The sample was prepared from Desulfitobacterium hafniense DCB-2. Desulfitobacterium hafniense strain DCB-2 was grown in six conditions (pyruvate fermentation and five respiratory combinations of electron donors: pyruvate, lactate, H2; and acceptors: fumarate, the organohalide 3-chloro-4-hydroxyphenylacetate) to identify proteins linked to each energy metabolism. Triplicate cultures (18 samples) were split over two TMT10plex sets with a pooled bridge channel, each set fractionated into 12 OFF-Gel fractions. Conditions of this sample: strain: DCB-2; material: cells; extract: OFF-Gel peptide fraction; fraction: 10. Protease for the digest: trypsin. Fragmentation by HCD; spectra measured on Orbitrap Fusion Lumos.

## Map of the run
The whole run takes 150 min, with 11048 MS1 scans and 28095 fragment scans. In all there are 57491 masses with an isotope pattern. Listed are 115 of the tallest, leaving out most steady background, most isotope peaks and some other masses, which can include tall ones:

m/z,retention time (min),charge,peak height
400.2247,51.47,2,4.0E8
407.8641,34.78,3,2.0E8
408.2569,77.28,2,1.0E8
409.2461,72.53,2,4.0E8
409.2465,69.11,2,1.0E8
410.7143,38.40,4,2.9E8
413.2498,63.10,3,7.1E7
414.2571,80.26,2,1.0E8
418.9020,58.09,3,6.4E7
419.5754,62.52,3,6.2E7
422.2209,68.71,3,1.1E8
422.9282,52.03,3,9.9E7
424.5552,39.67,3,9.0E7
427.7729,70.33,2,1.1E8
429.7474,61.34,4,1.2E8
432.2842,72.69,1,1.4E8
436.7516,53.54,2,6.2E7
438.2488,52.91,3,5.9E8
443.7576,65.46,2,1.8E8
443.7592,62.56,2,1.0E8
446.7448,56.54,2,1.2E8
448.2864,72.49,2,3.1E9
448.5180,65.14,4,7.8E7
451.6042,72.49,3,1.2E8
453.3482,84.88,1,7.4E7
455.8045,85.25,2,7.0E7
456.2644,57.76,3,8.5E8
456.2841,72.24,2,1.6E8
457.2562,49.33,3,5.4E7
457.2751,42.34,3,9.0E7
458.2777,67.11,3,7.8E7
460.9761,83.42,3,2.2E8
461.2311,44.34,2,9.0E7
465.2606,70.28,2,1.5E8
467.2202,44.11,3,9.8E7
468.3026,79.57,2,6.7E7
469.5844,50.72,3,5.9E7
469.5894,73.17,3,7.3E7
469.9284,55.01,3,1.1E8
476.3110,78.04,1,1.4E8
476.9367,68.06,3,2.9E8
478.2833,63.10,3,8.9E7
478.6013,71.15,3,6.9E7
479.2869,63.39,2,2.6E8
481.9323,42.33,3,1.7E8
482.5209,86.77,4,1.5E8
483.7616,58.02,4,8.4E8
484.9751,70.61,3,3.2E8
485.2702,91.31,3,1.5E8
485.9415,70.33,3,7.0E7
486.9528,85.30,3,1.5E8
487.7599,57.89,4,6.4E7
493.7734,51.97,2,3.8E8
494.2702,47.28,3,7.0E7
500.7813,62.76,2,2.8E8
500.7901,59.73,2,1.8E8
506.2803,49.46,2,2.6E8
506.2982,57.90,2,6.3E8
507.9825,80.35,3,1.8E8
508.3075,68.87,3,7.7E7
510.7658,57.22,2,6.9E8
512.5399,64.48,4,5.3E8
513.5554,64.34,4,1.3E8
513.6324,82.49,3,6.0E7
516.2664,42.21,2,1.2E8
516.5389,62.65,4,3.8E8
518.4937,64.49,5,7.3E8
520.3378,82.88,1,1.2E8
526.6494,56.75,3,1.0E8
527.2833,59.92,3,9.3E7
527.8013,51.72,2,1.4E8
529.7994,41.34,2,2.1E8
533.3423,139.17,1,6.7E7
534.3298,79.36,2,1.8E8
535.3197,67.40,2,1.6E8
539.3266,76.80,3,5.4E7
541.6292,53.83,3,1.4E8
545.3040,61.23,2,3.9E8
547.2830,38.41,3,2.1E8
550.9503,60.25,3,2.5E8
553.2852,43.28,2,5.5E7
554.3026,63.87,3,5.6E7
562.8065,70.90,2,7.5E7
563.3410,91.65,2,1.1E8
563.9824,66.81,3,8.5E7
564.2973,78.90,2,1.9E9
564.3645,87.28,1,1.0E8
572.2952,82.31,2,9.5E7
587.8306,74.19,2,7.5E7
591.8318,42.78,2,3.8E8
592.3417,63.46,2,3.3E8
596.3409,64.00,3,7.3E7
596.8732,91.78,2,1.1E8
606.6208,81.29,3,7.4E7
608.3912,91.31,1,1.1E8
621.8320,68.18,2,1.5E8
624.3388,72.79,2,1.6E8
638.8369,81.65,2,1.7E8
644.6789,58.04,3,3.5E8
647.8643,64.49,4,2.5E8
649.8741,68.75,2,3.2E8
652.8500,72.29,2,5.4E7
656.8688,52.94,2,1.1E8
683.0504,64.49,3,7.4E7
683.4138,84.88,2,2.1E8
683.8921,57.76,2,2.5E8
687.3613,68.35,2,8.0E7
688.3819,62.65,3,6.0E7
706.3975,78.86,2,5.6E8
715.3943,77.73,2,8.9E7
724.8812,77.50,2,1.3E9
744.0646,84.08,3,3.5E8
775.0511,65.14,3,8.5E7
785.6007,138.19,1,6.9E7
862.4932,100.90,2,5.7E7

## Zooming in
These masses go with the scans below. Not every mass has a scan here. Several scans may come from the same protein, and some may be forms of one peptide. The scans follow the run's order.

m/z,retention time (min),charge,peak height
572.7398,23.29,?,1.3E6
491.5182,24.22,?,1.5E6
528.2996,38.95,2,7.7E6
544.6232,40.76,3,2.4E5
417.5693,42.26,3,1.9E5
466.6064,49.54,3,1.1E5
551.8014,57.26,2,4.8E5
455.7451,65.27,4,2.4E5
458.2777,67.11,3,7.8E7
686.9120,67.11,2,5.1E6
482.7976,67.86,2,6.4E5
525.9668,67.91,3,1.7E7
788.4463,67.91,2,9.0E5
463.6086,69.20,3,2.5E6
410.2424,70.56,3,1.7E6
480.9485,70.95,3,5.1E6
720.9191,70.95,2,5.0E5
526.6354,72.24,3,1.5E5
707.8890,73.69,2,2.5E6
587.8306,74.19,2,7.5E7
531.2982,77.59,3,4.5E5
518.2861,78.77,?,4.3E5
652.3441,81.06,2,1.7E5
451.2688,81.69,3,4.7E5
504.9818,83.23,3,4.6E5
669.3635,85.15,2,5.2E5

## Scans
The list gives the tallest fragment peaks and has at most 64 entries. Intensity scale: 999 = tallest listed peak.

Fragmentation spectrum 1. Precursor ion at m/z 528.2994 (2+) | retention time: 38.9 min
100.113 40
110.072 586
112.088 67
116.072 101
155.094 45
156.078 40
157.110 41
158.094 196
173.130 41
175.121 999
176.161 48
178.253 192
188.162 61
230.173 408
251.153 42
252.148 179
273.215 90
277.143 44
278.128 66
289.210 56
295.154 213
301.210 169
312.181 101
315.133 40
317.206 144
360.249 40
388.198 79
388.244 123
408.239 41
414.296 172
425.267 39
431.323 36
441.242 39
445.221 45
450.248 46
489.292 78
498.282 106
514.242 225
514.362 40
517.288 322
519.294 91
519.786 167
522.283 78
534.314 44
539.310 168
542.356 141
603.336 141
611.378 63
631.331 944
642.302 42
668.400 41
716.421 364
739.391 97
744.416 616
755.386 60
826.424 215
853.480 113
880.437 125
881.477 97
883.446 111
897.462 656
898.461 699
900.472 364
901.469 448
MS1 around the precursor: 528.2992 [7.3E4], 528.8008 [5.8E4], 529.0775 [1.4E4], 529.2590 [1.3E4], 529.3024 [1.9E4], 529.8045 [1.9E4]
Proposed peptides:
1. [TMT6plex]-SAENLHR	almost certain, 99%
From: Pantothenate synthetase (panC, B8FZE0)
Ion assignments: [(175.121, "y1+"), (631.331, "b4+"), (744.416, "b5+"), (110.072, "H immonium"), (230.173, "tag ion"), (716.421, "a5+"), (517.288, "b3+"), (295.154, "y2-NH3+"), (158.094, "y1-NH3+"), (539.310, "y4+"), (519.786, "parent-NH3++"), (317.206, "b1+"), (603.336, "a4+"), (388.244, "b2+"), (853.480, "a6+"), (312.181, "y2+"), (739.391, "y6+"), (881.477, "b6+"), (519.294, "parent-H2O++"), (489.292, "a3+"), (522.283, "y4-NH3+"), (112.088, "R-NH3 immonium"), (289.210, "a1+"), (251.153, "int. LH"), (157.110, "y1-H2O+"), (408.239, "y3-NH3+"), (315.133, "int. AEN"), (360.249, "a2+"), (425.267, "y3+"), (441.242, "b6++")]

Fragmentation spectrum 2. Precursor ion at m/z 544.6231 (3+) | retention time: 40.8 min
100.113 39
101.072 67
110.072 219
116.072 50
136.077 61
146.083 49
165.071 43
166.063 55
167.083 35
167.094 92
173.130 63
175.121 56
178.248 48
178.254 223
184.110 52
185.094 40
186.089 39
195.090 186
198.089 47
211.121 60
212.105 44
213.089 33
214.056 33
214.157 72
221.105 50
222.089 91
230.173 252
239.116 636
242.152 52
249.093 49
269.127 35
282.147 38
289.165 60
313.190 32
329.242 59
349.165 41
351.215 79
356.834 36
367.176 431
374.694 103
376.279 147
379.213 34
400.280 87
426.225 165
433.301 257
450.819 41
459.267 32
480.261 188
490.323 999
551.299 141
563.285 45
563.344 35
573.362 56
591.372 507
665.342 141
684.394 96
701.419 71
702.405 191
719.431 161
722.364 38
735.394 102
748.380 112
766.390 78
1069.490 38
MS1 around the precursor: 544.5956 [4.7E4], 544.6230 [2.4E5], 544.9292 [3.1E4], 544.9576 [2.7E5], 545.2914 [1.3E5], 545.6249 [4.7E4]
Proposed peptides:
1. THQIANTM[Oxidation]QTGGK[TMT6plex]	almost certain, 99%
From: Twitching motility protein (Dhaf_3527, B8FQ84)
Ion assignments: [(490.323, "y3+"), (239.116, "b2+"), (591.372, "y4+"), (367.176, "b3+"), (433.301, "y2+"), (230.173, "tag ion"), (110.072, "H immonium"), (702.405, "y5-NH3+"), (480.261, "b4+"), (719.431, "y5+"), (376.279, "y1+"), (551.299, "b5+"), (665.342, "b6+"), (748.380, "b7-H2O+"), (374.694, "b7-H2O++"), (351.215, "y5-H2O++"), (766.390, "b7+"), (214.157, "int. QI-CO"), (701.419, "y5-H2O+"), (101.072, "Q immonium"), (211.121, "a2+"), (573.362, "y4-H2O+"), (242.152, "int. QI"), (221.105, "b2-H2O+"), (249.093, "int. TM[Oxidation]"), (349.165, "b3-H2O+"), (186.089, "int. AN"), (379.213, "int. HQI"), (313.190, "int. QIA")]

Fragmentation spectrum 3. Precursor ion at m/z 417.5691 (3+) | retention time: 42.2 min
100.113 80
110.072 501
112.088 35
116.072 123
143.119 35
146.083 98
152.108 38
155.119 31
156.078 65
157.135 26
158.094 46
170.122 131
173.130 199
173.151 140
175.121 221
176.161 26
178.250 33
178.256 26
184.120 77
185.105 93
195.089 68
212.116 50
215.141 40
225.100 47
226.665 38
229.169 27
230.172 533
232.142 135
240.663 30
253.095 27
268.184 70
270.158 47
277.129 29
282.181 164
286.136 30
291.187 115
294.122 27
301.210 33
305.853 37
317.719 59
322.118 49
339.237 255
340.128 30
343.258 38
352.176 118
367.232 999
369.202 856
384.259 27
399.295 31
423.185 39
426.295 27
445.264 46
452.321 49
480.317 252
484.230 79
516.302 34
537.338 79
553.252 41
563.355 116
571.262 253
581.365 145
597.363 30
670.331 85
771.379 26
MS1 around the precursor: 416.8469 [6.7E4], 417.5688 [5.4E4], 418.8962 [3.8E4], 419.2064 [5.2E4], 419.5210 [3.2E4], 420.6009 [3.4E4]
Proposed peptides:
1. [TMT6plex]-HLTVSN[Deamidated]HGR	almost certain, 99%
From: TRAP dicarboxylate transporter, DctP subunit (Dhaf_1067, B8FZQ3)
Ion assignments: [(367.232, "b1+"), (369.202, "y3+"), (230.172, "tag ion"), (110.072, "H immonium"), (339.237, "a1+"), (571.262, "y5+"), (480.317, "b2+"), (175.121, "y1+"), (282.181, "b3-H2O++"), (581.365, "b3+"), (232.142, "y2+"), (352.176, "y3-NH3+"), (563.355, "b3-H2O+"), (291.187, "b3++"), (185.105, "y3++"), (670.331, "y6+"), (484.230, "y4+"), (184.120, "b1++"), (195.089, "int. HG"), (452.321, "a2+"), (322.118, "int. SN[Deamidated]H-H2O"), (225.100, "int. N[Deamidated]H-CO"), (158.094, "y1-NH3+"), (553.252, "y5-H2O+"), (215.141, "int. LT"), (112.088, "R-NH3 immonium"), (240.663, "b2++"), (340.128, "int. SN[Deamidated]H"), (286.136, "y5++"), (277.129, "y5-H2O++"), (253.095, "int. N[Deamidated]H"), (771.379, "y7+")]

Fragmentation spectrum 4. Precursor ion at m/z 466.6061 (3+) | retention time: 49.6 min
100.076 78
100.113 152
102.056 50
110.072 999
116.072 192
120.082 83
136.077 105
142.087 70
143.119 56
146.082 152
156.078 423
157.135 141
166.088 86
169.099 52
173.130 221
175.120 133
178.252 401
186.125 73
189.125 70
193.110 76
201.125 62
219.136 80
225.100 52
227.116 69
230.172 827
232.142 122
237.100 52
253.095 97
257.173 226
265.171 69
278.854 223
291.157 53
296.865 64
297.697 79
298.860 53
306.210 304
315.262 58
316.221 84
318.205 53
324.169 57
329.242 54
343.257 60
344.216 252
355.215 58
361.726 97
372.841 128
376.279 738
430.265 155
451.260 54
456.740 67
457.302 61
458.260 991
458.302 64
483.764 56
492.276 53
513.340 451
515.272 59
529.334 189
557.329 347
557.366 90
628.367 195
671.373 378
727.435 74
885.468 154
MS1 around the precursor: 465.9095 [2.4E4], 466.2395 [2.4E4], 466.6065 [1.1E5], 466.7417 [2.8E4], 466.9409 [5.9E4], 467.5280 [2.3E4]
Proposed peptides:
1. [TMT6plex]-NNVNVDHK[TMT6plex]	almost certain, 99%
From: Ferredoxin-like protein (Dhaf_0314, B8G0W2)
Ion assignments: [(110.072, "H immonium"), (458.260, "b2+"), (230.172, "tag ion"), (376.279, "y1+"), (513.340, "y2+"), (671.373, "b4+"), (557.329, "b3+"), (344.216, "b1+"), (257.173, "y2++"), (628.367, "y3+"), (529.334, "a3+"), (430.265, "a2+"), (885.468, "b6+"), (253.095, "int. DH"), (316.221, "a1+"), (727.435, "y4+"), (355.215, "y4-H2O++"), (225.100, "int. DH-CO")]

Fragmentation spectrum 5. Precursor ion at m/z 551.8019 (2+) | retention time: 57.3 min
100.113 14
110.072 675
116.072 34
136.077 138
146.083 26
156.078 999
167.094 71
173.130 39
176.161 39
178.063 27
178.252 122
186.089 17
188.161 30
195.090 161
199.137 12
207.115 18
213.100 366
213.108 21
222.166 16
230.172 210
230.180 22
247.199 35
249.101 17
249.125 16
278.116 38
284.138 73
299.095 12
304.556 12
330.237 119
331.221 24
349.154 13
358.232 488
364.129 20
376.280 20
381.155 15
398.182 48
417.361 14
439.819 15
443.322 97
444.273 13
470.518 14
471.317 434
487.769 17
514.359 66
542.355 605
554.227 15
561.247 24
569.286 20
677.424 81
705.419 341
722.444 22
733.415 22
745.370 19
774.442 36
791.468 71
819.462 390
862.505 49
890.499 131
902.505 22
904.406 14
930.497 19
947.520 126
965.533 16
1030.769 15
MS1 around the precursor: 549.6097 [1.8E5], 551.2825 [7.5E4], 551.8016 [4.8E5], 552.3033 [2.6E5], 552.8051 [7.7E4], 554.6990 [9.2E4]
Proposed peptides:
1. [TMT6plex]-QIAYNAGH	almost certain, 99%
From: 60 kDa chaperonin (Dhaf_0740, B8FW18)
Ion assignments: [(156.078, "y1+"), (110.072, "H immonium"), (542.355, "b3+"), (358.232, "b1+"), (471.317, "b2+"), (819.462, "b5+"), (213.100, "y2+"), (705.419, "b4+"), (230.172, "tag ion"), (195.090, "y2-H2O+"), (136.077, "Y immonium"), (890.499, "b6+"), (947.520, "b7+"), (330.237, "a1+"), (443.322, "a2+"), (677.424, "a4+"), (284.138, "y3+"), (791.468, "a5+"), (514.359, "a3+"), (862.505, "a6+"), (398.182, "y4+"), (278.116, "int. YN"), (561.247, "y5+"), (745.370, "y7+"), (930.497, "b7-NH3+"), (186.089, "int. NA"), (381.155, "y4-NH3+"), (349.154, "int. AYN")]

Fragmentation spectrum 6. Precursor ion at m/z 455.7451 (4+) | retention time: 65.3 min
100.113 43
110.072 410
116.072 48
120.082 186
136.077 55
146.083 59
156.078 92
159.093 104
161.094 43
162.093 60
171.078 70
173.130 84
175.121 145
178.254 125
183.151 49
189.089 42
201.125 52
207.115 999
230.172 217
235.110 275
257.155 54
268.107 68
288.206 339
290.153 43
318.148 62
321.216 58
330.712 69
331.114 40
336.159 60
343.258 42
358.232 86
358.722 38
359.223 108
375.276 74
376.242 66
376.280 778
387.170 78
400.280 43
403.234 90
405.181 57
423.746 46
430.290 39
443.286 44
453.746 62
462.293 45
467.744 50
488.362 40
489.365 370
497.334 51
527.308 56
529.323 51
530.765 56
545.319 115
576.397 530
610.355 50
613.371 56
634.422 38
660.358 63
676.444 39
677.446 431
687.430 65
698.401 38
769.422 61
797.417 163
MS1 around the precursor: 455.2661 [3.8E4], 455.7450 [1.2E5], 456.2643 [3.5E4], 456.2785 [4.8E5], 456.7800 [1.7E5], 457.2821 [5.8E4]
Proposed peptides:
1. [TMT6plex]-QSQSHHWSPIDIR	almost certain, 99%
From: Uncharacterized protein (Dhaf_0628, B8FV48)
Ion assignments: [(110.072, "H immonium"), (288.206, "y2+"), (230.172, "tag ion"), (797.417, "b5+"), (175.121, "y1+"), (159.093, "W immonium"), (403.234, "y3+"), (358.232, "b1+"), (660.358, "b4+"), (769.422, "a5+"), (613.371, "y5+"), (467.744, "b6++")]

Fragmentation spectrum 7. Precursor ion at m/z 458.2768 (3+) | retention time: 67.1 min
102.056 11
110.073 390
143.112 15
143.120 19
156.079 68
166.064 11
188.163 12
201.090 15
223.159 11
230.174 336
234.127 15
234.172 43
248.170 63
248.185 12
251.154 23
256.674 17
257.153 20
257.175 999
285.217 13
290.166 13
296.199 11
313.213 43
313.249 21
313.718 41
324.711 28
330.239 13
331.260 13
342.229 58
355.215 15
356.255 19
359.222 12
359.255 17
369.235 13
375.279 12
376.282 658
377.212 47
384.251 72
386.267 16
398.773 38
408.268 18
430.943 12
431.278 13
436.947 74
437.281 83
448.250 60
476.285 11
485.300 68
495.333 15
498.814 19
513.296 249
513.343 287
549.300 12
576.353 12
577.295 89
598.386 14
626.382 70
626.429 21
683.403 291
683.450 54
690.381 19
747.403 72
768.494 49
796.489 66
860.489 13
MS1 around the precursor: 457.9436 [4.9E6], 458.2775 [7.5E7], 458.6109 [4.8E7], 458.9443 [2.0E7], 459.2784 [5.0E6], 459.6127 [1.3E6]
Proposed peptides:
1. [TMT6plex]-M[Oxidation]AELGLHK[TMT6plex]	almost certain, 99%
From: Asparagine--tRNA ligase (asnS, Q24MK1)
Ion assignments: [(257.175, "y2++"), (376.282, "y1+"), (110.073, "H immonium"), (230.174, "tag ion"), (683.403, "b5-CH4SO+"), (513.343, "y2+"), (513.296, "b3-CH4SO+"), (577.295, "b3+"), (437.281, "parent-CH4SO+++ M+1"), (436.947, "parent-CH4SO+++"), (384.251, "b2-CH4SO+"), (747.403, "b5+"), (626.382, "b4-CH4SO+"), (796.489, "b6-CH4SO+"), (448.250, "b2+"), (342.229, "y4++"), (683.450, "y4+"), (377.212, "b1+"), (313.718, "y3++"), (398.773, "y5++"), (251.154, "int. LH"), (626.429, "y3+"), (498.814, "y7++"), (690.381, "b4+"), (359.255, "y1-NH3+"), (201.090, "int. AE"), (495.333, "y2-H2O+"), (860.489, "b6+"), (549.300, "a3+"), (223.159, "int. LH-CO"), (102.056, "E immonium")]

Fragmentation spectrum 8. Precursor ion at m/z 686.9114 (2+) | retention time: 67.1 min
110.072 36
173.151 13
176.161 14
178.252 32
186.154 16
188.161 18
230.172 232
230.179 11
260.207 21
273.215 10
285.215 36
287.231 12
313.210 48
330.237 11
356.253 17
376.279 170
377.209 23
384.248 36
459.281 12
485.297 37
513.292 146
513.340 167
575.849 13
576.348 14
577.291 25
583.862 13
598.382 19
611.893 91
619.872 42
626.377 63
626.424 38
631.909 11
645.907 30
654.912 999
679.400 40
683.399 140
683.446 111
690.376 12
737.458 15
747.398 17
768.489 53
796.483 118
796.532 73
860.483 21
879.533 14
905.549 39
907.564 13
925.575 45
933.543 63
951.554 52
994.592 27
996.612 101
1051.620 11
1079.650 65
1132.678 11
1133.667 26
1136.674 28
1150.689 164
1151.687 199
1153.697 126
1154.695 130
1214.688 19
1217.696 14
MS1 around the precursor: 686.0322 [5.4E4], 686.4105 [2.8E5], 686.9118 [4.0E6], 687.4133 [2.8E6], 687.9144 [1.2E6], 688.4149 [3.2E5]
The same neutral mass as scan 7, at another charge and at about the same time. The peaks in common include that scan's b3+, b4+, b5+, b6+, y1+, y2+, y3+ and y4+.
Proposed peptides:
1. [TMT6plex]-M[Oxidation]AELGLHK[TMT6plex]	almost certain, 99%
From: Asparagine--tRNA ligase (asnS, Q24MK1)
Ion assignments: [(654.912, "parent-CH4SO++"), (230.172, "tag ion"), (376.279, "y1+"), (513.340, "y2+"), (513.292, "b3-CH4SO+"), (683.399, "b5-CH4SO+"), (796.483, "b6-CH4SO+"), (683.446, "y4+"), (996.612, "y7+"), (796.532, "y5+"), (626.377, "b4-CH4SO+"), (933.543, "b7-CH4SO+"), (925.575, "y6+"), (626.424, "y3+"), (110.072, "H immonium"), (384.248, "b2-CH4SO+"), (577.291, "b3+"), (377.209, "b1+"), (860.483, "b6+"), (747.398, "b5+"), (907.564, "y6-H2O+"), (690.376, "b4+")]

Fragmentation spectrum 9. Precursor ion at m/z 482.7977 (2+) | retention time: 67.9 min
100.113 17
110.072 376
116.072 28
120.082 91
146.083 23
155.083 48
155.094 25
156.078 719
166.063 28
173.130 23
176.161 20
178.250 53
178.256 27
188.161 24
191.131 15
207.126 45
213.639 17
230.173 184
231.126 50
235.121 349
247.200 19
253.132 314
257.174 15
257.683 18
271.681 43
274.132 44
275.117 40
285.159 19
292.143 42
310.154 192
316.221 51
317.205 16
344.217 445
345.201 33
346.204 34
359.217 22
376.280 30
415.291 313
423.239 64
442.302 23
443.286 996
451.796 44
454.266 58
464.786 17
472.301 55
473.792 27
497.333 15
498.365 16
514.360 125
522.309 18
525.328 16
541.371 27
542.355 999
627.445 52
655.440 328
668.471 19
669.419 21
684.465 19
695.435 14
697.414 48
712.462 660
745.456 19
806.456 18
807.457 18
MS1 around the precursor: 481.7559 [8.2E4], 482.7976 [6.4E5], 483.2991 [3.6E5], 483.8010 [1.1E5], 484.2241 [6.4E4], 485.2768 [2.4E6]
Proposed peptides:
1. [TMT6plex]-NVVLGPH	almost certain, 99%
From: 60 kDa chaperonin (Dhaf_0740, B8FW18)
Ion assignments: [(542.355, "b3+"), (443.286, "b2+"), (156.078, "y1+"), (712.462, "b5+"), (344.217, "b1+"), (110.072, "H immonium"), (235.121, "y2-H2O+"), (655.440, "b4+"), (253.132, "y2+"), (415.291, "a2+"), (310.154, "y3+"), (230.173, "tag ion"), (514.360, "a3+"), (423.239, "y4+"), (627.445, "a4+"), (316.221, "a1+"), (155.083, "int. GP"), (292.143, "y3-H2O+"), (473.792, "parent-H2O++"), (684.465, "a5+"), (522.309, "y5+"), (525.328, "b3-NH3+"), (695.435, "b5-NH3+")]

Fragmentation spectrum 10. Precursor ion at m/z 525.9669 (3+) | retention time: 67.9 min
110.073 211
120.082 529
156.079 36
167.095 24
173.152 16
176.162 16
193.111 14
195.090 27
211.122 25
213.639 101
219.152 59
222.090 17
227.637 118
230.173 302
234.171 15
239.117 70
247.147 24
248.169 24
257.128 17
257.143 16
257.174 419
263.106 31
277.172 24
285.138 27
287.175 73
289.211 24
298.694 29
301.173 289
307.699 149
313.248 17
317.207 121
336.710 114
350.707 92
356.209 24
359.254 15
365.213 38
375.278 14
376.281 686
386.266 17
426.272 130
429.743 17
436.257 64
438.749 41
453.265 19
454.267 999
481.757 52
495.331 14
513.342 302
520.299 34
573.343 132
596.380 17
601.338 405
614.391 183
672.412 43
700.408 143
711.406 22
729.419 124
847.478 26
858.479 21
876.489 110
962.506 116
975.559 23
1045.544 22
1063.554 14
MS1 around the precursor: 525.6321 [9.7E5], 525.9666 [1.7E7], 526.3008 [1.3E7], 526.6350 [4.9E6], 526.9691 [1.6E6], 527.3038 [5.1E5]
Proposed peptides:
1. [TMT6plex]-SHFVFDTHK[TMT6plex]	almost certain, 99%
From: Anti-sigma factor antagonist (Dhaf_4431, B8FVN4)
Ion assignments: [(454.267, "b2+"), (376.281, "y1+"), (120.082, "F immonium"), (257.174, "y2++"), (601.338, "b3+"), (513.342, "y2+"), (230.173, "tag ion"), (301.173, "b3++"), (110.073, "H immonium"), (614.391, "y3+"), (307.699, "y3++"), (700.408, "b4+"), (573.343, "a3+"), (426.272, "a2+"), (729.419, "y4+"), (317.207, "b1+"), (227.637, "b2++"), (962.506, "b6+"), (876.489, "y5+"), (350.707, "b4++"), (239.117, "int. TH"), (436.257, "b2-H2O+"), (219.152, "int. FV-CO"), (481.757, "b6++"), (672.412, "a4+"), (438.749, "y5++"), (365.213, "y4++"), (263.106, "int. FD"), (298.694, "y3-H2O++"), (285.138, "int. HF"), (847.478, "b5+"), (211.122, "int. TH-CO"), (356.209, "y4-H2O++"), (289.211, "a1+"), (247.147, "int. FV"), (975.559, "y6+"), (711.406, "y4-H2O+"), (1045.544, "b7-H2O+"), (858.479, "y5-H2O+"), (429.743, "y5-H2O++"), (596.380, "y3-H2O+"), (257.143, "int. HF-CO"), (359.254, "y1-NH3+"), (495.331, "y2-H2O+"), (1063.554, "b7+")]

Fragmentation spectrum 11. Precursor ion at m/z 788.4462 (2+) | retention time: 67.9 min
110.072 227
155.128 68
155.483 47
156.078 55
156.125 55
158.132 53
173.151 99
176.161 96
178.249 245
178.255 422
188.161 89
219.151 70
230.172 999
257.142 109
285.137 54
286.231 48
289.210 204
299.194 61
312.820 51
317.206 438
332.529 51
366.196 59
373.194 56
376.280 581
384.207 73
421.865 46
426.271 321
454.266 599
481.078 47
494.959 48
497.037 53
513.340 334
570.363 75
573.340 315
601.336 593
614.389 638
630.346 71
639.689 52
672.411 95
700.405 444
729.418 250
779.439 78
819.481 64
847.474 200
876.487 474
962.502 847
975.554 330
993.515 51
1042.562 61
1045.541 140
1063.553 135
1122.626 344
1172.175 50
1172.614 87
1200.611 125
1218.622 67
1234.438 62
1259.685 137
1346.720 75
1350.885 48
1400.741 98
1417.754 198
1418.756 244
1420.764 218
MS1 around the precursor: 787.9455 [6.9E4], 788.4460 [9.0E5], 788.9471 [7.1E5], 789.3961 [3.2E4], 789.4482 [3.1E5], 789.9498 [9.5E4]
The same neutral mass as scan 10, in a different charge state and at about the same time. Shared peaks include that scan's b6+, b7+, y1+, y2+, y3+, y4+, y5+ and y6+.
Proposed peptides:
1. [TMT6plex]-SHFVFDTHK[TMT6plex]	almost certain, 99%
From: Anti-sigma factor antagonist (Dhaf_4431, B8FVN4)
Ion assignments: [(230.172, "tag ion"), (962.502, "b6+"), (614.389, "y3+"), (454.266, "b2+"), (601.336, "b3+"), (376.280, "y1+"), (876.487, "y5+"), (700.405, "b4+"), (317.206, "b1+"), (1122.626, "y7+"), (513.340, "y2+"), (975.554, "y6+"), (426.271, "a2+"), (573.340, "a3+"), (729.418, "y4+"), (110.072, "H immonium"), (289.210, "a1+"), (847.474, "b5+"), (1045.541, "b7-H2O+"), (1259.685, "y8+"), (1063.553, "b7+"), (1200.611, "b8+"), (257.142, "int. HF-CO"), (672.411, "a4+"), (1172.614, "a8+"), (779.439, "parent-H2O++"), (384.207, "int. HFV"), (630.346, "y8++"), (819.481, "a5+"), (285.137, "int. HF")]

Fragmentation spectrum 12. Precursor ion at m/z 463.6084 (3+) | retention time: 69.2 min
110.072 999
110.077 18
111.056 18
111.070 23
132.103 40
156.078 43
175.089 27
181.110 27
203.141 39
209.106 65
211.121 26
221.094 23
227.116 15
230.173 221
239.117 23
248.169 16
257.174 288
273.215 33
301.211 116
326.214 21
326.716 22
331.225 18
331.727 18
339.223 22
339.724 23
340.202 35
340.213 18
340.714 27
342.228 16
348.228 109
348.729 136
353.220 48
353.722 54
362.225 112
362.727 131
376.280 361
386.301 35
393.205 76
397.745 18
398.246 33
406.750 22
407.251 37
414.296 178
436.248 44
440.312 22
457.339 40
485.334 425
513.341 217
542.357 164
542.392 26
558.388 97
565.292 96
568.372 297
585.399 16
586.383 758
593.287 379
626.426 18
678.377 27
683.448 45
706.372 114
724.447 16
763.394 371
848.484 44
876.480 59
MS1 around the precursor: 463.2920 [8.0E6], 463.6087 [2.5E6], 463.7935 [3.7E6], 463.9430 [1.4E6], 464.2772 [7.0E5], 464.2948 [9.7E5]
Against scan 7, the neutral mass is about 15.99 Da heavier. Recurring here: that scan's y1+, y2+, y2++, y3+, y4+ and y4++. Shifted by that mass: that scan's b1+ to 393.205, b3+ to 593.287, b4+ to 706.372, b5+ to 763.394, b6+ to 876.480.
Proposed peptides:
1. [TMT6plex]-M[Dioxidation]AELGLHK[TMT6plex]	highly likely, 90%
From: Asparagine--tRNA ligase (asnS, Q24MK1)
Ion assignments: [(110.072, "H immonium"), (593.287, "b3+"), (763.394, "b5+"), (376.280, "y1+"), (257.174, "y2++"), (230.173, "tag ion"), (513.341, "y2+"), (706.372, "b4+"), (565.292, "a3+"), (393.205, "b1+"), (876.480, "b6+"), (683.448, "y4+"), (848.484, "a6+"), (436.248, "a2+"), (678.377, "a4+"), (626.426, "y3+"), (342.228, "y4++")]

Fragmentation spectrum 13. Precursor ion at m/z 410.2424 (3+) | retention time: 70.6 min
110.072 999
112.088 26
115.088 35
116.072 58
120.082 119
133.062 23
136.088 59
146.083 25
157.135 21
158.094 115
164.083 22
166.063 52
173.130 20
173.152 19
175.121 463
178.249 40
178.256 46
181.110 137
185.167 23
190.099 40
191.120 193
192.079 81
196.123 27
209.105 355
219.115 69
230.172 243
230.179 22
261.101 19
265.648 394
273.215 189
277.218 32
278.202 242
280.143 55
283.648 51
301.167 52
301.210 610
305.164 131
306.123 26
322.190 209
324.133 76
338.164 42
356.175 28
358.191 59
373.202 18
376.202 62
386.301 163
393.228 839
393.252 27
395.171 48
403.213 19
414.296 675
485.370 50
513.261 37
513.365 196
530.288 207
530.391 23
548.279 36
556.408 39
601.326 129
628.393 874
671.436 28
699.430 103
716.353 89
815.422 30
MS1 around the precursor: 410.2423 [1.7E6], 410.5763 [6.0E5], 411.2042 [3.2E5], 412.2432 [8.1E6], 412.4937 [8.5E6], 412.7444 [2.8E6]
Proposed peptides:
1. [TMT6plex]-ALVDAHAFR	almost certain, 99%
From: GAF modulated sigma54 specific transcriptional regulator, Fis family (Dhaf_3148, B8G1B8)
Ion assignments: [(110.072, "H immonium"), (628.393, "b4+"), (393.228, "y3+"), (414.296, "b2+"), (301.210, "b1+"), (175.121, "y1+"), (265.648, "y4++"), (209.105, "int. AH"), (230.172, "tag ion"), (322.190, "y2+"), (530.288, "y4+"), (513.365, "b3+"), (191.120, "int. AF-CO"), (273.215, "a1+"), (386.301, "a2+"), (181.110, "int. AH-CO"), (305.164, "y2-NH3+"), (601.326, "y5+"), (120.082, "F immonium"), (158.094, "y1-NH3+"), (699.430, "b5+"), (716.353, "y6+"), (324.133, "int. DAH"), (219.115, "int. AF"), (376.202, "y3-NH3+"), (280.143, "int. AHA"), (301.167, "y5++"), (485.370, "a3+"), (395.171, "int. DAHA"), (513.261, "y4-NH3+"), (815.422, "y7+"), (671.436, "a5+"), (356.175, "int. HAF"), (112.088, "R-NH3 immonium")]

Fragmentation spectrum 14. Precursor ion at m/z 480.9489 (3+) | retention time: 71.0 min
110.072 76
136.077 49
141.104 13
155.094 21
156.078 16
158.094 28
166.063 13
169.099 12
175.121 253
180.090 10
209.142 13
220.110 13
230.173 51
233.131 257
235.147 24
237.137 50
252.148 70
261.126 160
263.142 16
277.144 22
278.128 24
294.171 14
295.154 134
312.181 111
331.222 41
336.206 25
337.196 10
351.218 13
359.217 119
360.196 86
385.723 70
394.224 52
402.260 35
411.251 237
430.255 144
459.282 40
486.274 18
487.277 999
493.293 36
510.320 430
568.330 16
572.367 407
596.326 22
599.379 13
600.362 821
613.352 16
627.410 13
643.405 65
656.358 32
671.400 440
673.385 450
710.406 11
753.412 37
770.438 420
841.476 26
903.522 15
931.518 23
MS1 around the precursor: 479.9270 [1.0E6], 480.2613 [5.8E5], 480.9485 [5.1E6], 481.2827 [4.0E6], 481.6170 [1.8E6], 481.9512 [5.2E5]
Proposed peptides:
1. [TMT6plex]-EAGLAPYVVHR	almost certain, 99%
From: Diguanylate cyclase and metal dependent phosphohydrolase (Dhaf_4565, B8FWR8)
Ion assignments: [(487.277, "b3+"), (600.362, "b4+"), (673.385, "y5+"), (671.400, "b5+"), (510.320, "y4+"), (770.438, "y6+"), (572.367, "a4+"), (233.131, "int. PY-CO"), (175.121, "y1+"), (411.251, "y3+"), (261.126, "int. PY"), (430.255, "b2+"), (295.154, "y2-NH3+"), (359.217, "b1+"), (312.181, "y2+"), (360.196, "int. PYV"), (110.072, "H immonium"), (385.723, "y6++"), (643.405, "a5+"), (394.224, "y3-NH3+"), (230.173, "tag ion"), (237.137, "int. VH"), (136.077, "Y immonium"), (331.222, "a1+"), (459.282, "a3+"), (753.412, "y6-NH3+"), (493.293, "y4-NH3+"), (402.260, "a2+"), (656.358, "y5-NH3+"), (158.094, "y1-NH3+"), (841.476, "y7+"), (336.206, "int. VVH"), (235.147, "int. YV-CO"), (931.518, "b7+"), (596.326, "int. PYVVH"), (263.142, "int. YV"), (903.522, "a7+"), (294.171, "y2-H2O+"), (141.104, "int. AP-CO"), (209.142, "int. VH-CO"), (169.099, "int. AP"), (337.196, "y5++")]

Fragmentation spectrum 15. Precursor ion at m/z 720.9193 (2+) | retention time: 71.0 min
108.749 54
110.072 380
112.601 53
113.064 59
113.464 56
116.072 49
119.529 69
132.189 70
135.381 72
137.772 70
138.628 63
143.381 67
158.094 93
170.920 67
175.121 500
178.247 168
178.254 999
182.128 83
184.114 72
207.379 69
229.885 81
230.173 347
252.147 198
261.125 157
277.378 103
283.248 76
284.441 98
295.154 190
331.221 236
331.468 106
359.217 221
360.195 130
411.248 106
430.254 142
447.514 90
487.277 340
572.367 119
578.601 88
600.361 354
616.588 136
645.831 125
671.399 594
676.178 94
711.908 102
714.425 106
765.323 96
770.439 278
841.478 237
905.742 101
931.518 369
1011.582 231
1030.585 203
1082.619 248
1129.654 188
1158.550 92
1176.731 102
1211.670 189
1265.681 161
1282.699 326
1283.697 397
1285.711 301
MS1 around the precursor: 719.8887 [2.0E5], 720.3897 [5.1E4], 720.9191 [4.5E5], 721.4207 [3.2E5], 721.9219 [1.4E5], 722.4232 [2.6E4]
Same neutral mass as scan 14, in a different charge state and at about the same time. Shared peaks include scan 14's b3+, b4+, b5+, b7+, y1+, y3+, y6+ and y7+.
Proposed peptides:
1. [TMT6plex]-EAGLAPYVVHR	almost certain, 99%
From: Diguanylate cyclase and metal dependent phosphohydrolase (Dhaf_4565, B8FWR8)
Ion assignments: [(671.399, "b5+"), (175.121, "y1+"), (110.072, "H immonium"), (931.518, "b7+"), (600.361, "b4+"), (230.173, "tag ion"), (487.277, "b3+"), (770.439, "y6+"), (1082.619, "y10+"), (841.478, "y7+"), (331.221, "a1+"), (1011.582, "y9+"), (359.217, "b1+"), (1030.585, "b8+"), (295.154, "y2-NH3+"), (1129.654, "b9+"), (261.125, "int. PY"), (430.254, "b2+"), (360.195, "int. PYV"), (572.367, "a4+"), (411.248, "y3+"), (711.908, "parent-H2O++"), (158.094, "y1-NH3+")]

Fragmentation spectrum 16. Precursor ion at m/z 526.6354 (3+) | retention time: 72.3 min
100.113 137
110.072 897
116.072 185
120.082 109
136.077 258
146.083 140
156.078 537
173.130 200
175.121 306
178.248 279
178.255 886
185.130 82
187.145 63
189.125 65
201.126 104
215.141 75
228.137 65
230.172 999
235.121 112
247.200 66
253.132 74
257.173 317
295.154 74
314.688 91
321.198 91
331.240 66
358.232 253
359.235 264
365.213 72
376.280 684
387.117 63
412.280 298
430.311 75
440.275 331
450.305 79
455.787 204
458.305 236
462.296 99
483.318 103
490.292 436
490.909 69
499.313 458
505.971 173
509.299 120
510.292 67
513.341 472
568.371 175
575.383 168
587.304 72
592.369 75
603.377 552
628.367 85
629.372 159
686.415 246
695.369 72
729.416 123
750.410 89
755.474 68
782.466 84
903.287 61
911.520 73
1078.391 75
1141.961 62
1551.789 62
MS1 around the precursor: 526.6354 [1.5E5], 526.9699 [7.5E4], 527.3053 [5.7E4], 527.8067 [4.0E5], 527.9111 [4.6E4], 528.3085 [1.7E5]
Proposed peptides:
1. [TMT6plex]-PYIM[Oxidation]VTDHK[TMT6plex]	almost certain, 99%
From: 60 kDa chaperonin (Dhaf_0740, B8FW18)
Ion assignments: [(230.172, "tag ion"), (110.072, "H immonium"), (376.280, "y1+"), (603.377, "b3+"), (513.341, "y2+"), (490.292, "b2+"), (257.173, "y2++"), (136.077, "Y immonium"), (686.415, "b4-CH4SO+"), (575.383, "a3+"), (729.416, "y4+"), (462.296, "a2+"), (314.688, "y3++"), (750.410, "b4+"), (628.367, "y3+"), (911.520, "y6-CH4SO+"), (365.213, "y4++")]

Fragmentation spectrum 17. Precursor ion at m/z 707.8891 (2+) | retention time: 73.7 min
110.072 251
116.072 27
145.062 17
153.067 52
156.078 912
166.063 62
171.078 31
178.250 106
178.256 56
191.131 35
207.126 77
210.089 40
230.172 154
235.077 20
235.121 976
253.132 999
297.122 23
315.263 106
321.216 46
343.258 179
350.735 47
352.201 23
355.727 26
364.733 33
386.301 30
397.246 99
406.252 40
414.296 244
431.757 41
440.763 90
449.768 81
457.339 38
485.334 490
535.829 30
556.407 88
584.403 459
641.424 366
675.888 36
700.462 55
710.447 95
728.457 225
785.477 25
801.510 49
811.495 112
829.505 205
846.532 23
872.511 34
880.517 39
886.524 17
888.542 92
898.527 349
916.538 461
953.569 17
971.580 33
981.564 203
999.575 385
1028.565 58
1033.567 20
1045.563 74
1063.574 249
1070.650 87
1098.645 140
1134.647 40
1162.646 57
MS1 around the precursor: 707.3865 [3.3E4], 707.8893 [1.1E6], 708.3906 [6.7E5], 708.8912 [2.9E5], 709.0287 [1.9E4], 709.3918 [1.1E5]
Proposed peptides:
1. [TMT6plex]-LAAVGSTSM[Oxidation]VPH	almost certain, 99%
From: Uncharacterized protein (Dhaf_0628, B8FV48)
Ion assignments: [(253.132, "y2+"), (235.121, "y2-H2O+"), (156.078, "y1+"), (485.334, "b3+"), (916.538, "b8+"), (584.403, "b4+"), (999.575, "b9-CH4SO+"), (641.424, "b5+"), (898.527, "b8-H2O+"), (110.072, "H immonium"), (1063.574, "b9+"), (414.296, "b2+"), (728.457, "b6+"), (829.505, "b7+"), (343.258, "b1+"), (230.172, "tag ion"), (1098.645, "b10-CH4SO+"), (811.495, "b7-H2O+"), (315.263, "a1+"), (710.447, "b6-H2O+"), (888.542, "a8+"), (556.407, "a4+"), (1045.563, "b9-H2O+"), (1162.646, "b10+"), (700.462, "a6+"), (801.510, "a7+"), (1134.647, "a10+"), (457.339, "a3+"), (675.888, "parent-CH4SO++"), (386.301, "a2+"), (352.201, "y3+"), (235.077, "int. SM[Oxidation]"), (145.062, "int. GS")]

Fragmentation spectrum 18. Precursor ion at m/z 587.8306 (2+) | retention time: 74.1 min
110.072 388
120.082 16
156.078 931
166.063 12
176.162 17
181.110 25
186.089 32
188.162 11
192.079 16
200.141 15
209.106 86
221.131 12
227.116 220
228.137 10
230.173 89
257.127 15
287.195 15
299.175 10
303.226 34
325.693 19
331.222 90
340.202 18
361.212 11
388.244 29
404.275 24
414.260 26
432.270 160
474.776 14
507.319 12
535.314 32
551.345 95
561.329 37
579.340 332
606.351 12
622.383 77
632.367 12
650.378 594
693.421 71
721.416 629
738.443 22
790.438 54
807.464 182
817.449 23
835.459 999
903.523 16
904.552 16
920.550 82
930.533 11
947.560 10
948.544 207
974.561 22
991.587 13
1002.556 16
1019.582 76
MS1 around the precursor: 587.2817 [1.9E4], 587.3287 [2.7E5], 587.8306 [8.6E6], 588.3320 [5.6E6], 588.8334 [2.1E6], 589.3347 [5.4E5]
Proposed peptides:
1. [TMT6plex]-TTFAANLAH	almost certain, 99%
From: Cobyrinic acid ac-diamide synthase (Dhaf_2799, B8FXA4)
Ion assignments: [(835.459, "b6+"), (156.078, "y1+"), (721.416, "b5+"), (650.378, "b4+"), (110.072, "H immonium"), (579.340, "b3+"), (227.116, "y2+"), (948.544, "b7+"), (807.464, "a6+"), (432.270, "b2+"), (551.345, "a3+"), (331.222, "b1+"), (230.173, "tag ion"), (209.106, "y2-H2O+"), (920.550, "a7+"), (622.383, "a4+"), (1019.582, "b8+"), (693.421, "a5+"), (561.329, "b3-H2O+"), (303.226, "a1+"), (186.089, "int. AN"), (414.260, "b2-H2O+"), (404.275, "a2+"), (817.449, "b6-H2O+"), (340.202, "y3+"), (120.082, "F immonium"), (1002.556, "b8-NH3+"), (200.141, "int. NL-CO"), (257.127, "int. AAN"), (991.587, "a8+"), (632.367, "b4-H2O+"), (930.533, "b7-H2O+"), (228.137, "int. NL"), (299.175, "int. ANL")]

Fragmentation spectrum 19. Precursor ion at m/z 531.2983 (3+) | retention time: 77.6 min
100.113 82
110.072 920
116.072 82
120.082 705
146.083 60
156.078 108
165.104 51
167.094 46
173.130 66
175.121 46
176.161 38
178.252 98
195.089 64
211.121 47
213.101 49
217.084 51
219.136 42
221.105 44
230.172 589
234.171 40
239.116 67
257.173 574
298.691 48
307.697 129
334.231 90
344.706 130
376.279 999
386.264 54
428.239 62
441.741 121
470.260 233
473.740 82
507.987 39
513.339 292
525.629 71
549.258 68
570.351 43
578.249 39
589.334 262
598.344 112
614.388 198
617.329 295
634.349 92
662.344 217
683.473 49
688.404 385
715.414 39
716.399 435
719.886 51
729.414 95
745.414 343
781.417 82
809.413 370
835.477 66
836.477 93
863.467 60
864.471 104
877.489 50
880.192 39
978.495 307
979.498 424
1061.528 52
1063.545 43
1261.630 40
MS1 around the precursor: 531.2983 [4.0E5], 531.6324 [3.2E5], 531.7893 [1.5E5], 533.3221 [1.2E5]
Against scan 10, the neutral mass is about 15.99 Da heavier. Shared peaks include scan 10's y1+, y2+, y2++, y3+, y3++ and y4+. Moved by the same mass: scan 10's b2+ to 470.260, b3+ to 617.329, b4+ to 716.399, b5+ to 863.467, b6+ to 978.495.
Proposed peptides:
1. [TMT6plex]-SH[Oxidation]FVFDTHK[TMT6plex]	more likely than not, 75%
2. something else	less likely, 25%
From: Anti-sigma factor antagonist (Dhaf_4431, B8FVN4), if the peptide is right
Ion assignments: [(376.279, "y1+"), (110.072, "H immonium"), (120.082, "F immonium"), (230.172, "tag ion"), (257.173, "y2++"), (716.399, "b4+"), (688.404, "a4+"), (978.495, "b6+"), (617.329, "b3+"), (513.339, "y2+"), (589.334, "a3+"), (470.260, "b2+"), (614.388, "y3+"), (307.697, "y3++"), (729.414, "y4+"), (239.116, "int. TH"), (835.477, "a5+"), (863.467, "b5+"), (1061.528, "b7-H2O+"), (217.084, "int. DT"), (298.691, "y3-H2O++"), (211.121, "int. TH-CO"), (221.105, "int. TH-H2O")]

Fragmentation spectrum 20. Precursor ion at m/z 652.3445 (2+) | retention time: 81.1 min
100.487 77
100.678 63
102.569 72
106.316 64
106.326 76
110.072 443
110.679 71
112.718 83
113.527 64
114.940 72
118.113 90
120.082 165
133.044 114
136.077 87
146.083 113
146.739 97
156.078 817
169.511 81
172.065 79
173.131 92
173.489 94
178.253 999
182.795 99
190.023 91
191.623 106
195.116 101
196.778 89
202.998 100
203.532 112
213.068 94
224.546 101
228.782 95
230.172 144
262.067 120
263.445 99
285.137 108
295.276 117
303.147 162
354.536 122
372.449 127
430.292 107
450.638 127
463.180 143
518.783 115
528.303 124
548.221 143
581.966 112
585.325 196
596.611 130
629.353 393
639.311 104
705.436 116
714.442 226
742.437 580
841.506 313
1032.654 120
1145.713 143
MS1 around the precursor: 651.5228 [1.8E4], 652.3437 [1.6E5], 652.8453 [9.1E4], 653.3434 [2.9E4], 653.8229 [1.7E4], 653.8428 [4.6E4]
Proposed peptides:
1. [TMT6plex]-GSGPTLVC[Carbamidomethyl]FH	almost certain, 99%
From: Putative 2-succinyl-6-hydroxy-2,4-cyclohexadiene-1-carboxylate synthase (menH, B8FTY9)
Ion assignments: [(156.078, "y1+"), (742.437, "b6+"), (110.072, "H immonium"), (629.353, "b5+"), (841.506, "b7+"), (714.442, "a6+"), (120.082, "F immonium"), (303.147, "y2+"), (230.172, "tag ion"), (463.180, "y3+"), (528.303, "b4+"), (133.044, "C(cam) immonium"), (285.137, "y2-H2O+")]

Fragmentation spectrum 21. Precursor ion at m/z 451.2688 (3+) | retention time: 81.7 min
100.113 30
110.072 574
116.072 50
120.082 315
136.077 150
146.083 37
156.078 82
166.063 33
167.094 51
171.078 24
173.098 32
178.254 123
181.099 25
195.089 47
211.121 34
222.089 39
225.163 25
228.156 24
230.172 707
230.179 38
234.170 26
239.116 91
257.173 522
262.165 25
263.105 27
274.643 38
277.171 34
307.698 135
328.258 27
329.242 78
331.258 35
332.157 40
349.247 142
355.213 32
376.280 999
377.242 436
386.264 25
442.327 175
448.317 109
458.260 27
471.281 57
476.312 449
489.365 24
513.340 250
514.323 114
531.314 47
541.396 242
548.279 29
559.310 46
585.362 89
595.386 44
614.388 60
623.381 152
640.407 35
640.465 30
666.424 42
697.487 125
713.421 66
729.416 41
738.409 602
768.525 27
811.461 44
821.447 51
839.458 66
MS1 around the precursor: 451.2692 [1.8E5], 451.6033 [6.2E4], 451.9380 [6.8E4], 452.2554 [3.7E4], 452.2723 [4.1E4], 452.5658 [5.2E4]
Relative to scan 11, the neutral mass is about 224.09 Da lighter. Recurring here: scan 11's y1+, y2+, y3+ and y4+. Moved by the same mass: that scan's b3+ to 377.242 (b1+ here), b4+ to 476.312 (b2+ here), b5+ to 623.381 (b3+ here), b6+ to 738.409 (b4+ here), b7+ to 839.458 (b5+ here).
Proposed peptides:
1. [TMT6plex]-FVFDTHK[TMT6plex]	almost certain, 99%
From: Anti-sigma factor antagonist (Dhaf_4431, B8FVN4)
Ion assignments: [(376.280, "y1+"), (230.172, "tag ion"), (738.409, "b4+"), (110.072, "H immonium"), (257.173, "y2++"), (476.312, "b2+"), (377.242, "b1+"), (120.082, "F immonium"), (513.340, "y2+"), (623.381, "b3+"), (349.247, "a1+"), (307.698, "y3++"), (448.317, "a2+"), (239.116, "int. TH"), (839.458, "b5+"), (614.388, "y3+"), (821.447, "b5-H2O+"), (595.386, "a3+"), (811.461, "a5+"), (729.416, "y4+"), (211.121, "int. TH-CO"), (263.105, "int. FD")]

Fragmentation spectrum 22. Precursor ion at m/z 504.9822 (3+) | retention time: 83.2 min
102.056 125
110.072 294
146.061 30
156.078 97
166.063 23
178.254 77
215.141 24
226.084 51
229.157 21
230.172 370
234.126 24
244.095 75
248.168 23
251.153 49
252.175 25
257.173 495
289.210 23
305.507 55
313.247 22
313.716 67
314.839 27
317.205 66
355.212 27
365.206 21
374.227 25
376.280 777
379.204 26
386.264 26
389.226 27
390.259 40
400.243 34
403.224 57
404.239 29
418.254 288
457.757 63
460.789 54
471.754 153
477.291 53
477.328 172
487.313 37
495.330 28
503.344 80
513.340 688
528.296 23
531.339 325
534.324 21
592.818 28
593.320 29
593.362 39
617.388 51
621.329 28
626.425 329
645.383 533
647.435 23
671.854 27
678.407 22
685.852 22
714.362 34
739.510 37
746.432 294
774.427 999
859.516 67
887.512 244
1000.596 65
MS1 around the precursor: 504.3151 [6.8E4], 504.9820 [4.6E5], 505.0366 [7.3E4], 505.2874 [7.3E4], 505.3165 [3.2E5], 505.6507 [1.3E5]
Proposed peptides: no peptide assigned

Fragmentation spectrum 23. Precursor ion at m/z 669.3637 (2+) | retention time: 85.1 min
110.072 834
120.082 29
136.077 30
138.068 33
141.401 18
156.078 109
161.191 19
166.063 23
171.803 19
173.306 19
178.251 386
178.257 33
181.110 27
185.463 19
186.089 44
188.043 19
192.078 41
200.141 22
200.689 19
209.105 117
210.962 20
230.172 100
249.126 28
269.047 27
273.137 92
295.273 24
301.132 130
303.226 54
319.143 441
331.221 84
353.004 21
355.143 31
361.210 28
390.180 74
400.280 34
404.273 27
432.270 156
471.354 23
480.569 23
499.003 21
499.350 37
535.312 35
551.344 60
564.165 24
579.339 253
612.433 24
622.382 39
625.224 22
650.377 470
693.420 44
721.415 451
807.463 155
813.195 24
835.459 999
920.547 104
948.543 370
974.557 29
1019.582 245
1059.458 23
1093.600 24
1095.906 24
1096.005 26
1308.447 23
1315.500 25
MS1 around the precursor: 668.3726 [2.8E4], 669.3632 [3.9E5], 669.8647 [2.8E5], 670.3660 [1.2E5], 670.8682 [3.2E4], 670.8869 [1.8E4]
Compared with scan 18, the neutral mass is about 163.07 Da heavier. The peaks in common include that scan's b1+, b2+, b3+, b4+, b5+, b6+, b7+ and b8+. Shifted by that mass: scan 18's y1+ to 319.143 (y2+ here), y2+ to 390.180 (y3+ here).
Proposed peptides:
1. [TMT6plex]-TTFAANLAHY	almost certain, 99%
From: Cobyrinic acid ac-diamide synthase (Dhaf_2799, B8FXA4)
Ion assignments: [(835.459, "b6+"), (110.072, "H immonium"), (650.377, "b4+"), (721.415, "b5+"), (319.143, "y2+"), (948.543, "b7+"), (579.339, "b3+"), (1019.582, "b8+"), (432.270, "b2+"), (807.463, "a6+"), (301.132, "y2-H2O+"), (209.105, "int. AH"), (920.547, "a7+"), (230.172, "tag ion"), (331.221, "b1+"), (390.180, "y3+"), (551.344, "a3+"), (303.226, "a1+"), (186.089, "int. AN"), (693.420, "a5+"), (622.382, "a4+"), (136.077, "Y immonium"), (120.082, "F immonium"), (249.126, "int. TF"), (181.110, "int. AH-CO"), (404.273, "a2+")]

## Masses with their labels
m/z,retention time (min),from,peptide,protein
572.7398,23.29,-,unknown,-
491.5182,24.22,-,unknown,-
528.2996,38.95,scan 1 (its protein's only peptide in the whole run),[TMT6plex]-SAENLHR,panC (rests on one peptide)
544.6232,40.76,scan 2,THQIANTM[Oxidation]QTGGK[TMT6plex],Twitching motility protein (B8FQ84)
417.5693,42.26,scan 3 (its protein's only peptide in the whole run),[TMT6plex]-HLTVSN[Deamidated]HGR,"TRAP dicarboxylate transporter, DctP subunit (B8FZQ3) (rests on one peptide)"
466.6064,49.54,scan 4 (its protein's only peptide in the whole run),[TMT6plex]-NNVNVDHK[TMT6plex],Ferredoxin-like protein (B8G0W2) (rests on one peptide)
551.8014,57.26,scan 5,[TMT6plex]-QIAYNAGH,60 kDa chaperonin (B8FW18)
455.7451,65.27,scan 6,[TMT6plex]-QSQSHHWSPIDIR,Uncharacterized protein (B8FV48)
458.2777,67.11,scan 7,[TMT6plex]-M[Oxidation]AELGLHK[TMT6plex],asnS
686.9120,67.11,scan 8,[TMT6plex]-M[Oxidation]AELGLHK[TMT6plex],asnS
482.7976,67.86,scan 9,[TMT6plex]-NVVLGPH,60 kDa chaperonin (B8FW18)
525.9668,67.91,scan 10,[TMT6plex]-SHFVFDTHK[TMT6plex],Anti-sigma factor antagonist (B8FVN4)
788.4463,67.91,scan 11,[TMT6plex]-SHFVFDTHK[TMT6plex],Anti-sigma factor antagonist (B8FVN4)
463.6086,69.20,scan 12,[TMT6plex]-M[Dioxidation]AELGLHK[TMT6plex],asnS
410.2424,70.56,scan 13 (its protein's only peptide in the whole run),[TMT6plex]-ALVDAHAFR,"GAF modulated sigma54 specific transcriptional regulator, Fis family (B8G1B8) (rests on one peptide)"
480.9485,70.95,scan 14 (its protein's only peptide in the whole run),[TMT6plex]-EAGLAPYVVHR,Diguanylate cyclase and metal dependent phosphohydrolase (B8FWR8) (rests on one peptide)
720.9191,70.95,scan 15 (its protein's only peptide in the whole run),[TMT6plex]-EAGLAPYVVHR,Diguanylate cyclase and metal dependent phosphohydrolase (B8FWR8) (rests on one peptide)
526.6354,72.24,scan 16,[TMT6plex]-PYIM[Oxidation]VTDHK[TMT6plex],60 kDa chaperonin (B8FW18)
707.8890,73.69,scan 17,[TMT6plex]-LAAVGSTSM[Oxidation]VPH,Uncharacterized protein (B8FV48)
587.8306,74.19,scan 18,[TMT6plex]-TTFAANLAH,Cobyrinic acid ac-diamide synthase (B8FXA4)
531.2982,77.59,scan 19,[TMT6plex]-SH[Oxidation]FVFDTHK[TMT6plex] (uncertain),"Anti-sigma factor antagonist (B8FVN4), if the peptide is right"
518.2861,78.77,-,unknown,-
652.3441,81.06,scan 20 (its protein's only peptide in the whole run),[TMT6plex]-GSGPTLVC[Carbamidomethyl]FH,menH (rests on one peptide)
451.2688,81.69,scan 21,[TMT6plex]-FVFDTHK[TMT6plex],Anti-sigma factor antagonist (B8FVN4)
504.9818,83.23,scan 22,unknown,-
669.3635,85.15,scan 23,[TMT6plex]-TTFAANLAHY,Cobyrinic acid ac-diamide synthase (B8FXA4)

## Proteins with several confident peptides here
- Scans 5, 9 and 16: 3 peptides of 60 kDa chaperonin (Dhaf_0740, B8FW18). These scans cover residues 36-42, 216-224 and 451-458 of its 523 residues.
- Scans 6 and 17: 2 peptides of Uncharacterized protein (Dhaf_0628, B8FV48). These scans cover residues 40-51 and 213-225 of its 479 residues.
- Scans 10, 11 and 21: 2 peptides of Anti-sigma factor antagonist (Dhaf_4431, B8FVN4). These scans cover residues 41-49 of its 100 residues. Scan 19 may belong here too.
- Scans 18 and 23: 2 peptides of Cobyrinic acid ac-diamide synthase (Dhaf_2799, B8FXA4). These scans cover residues 14-23 of its 255 residues.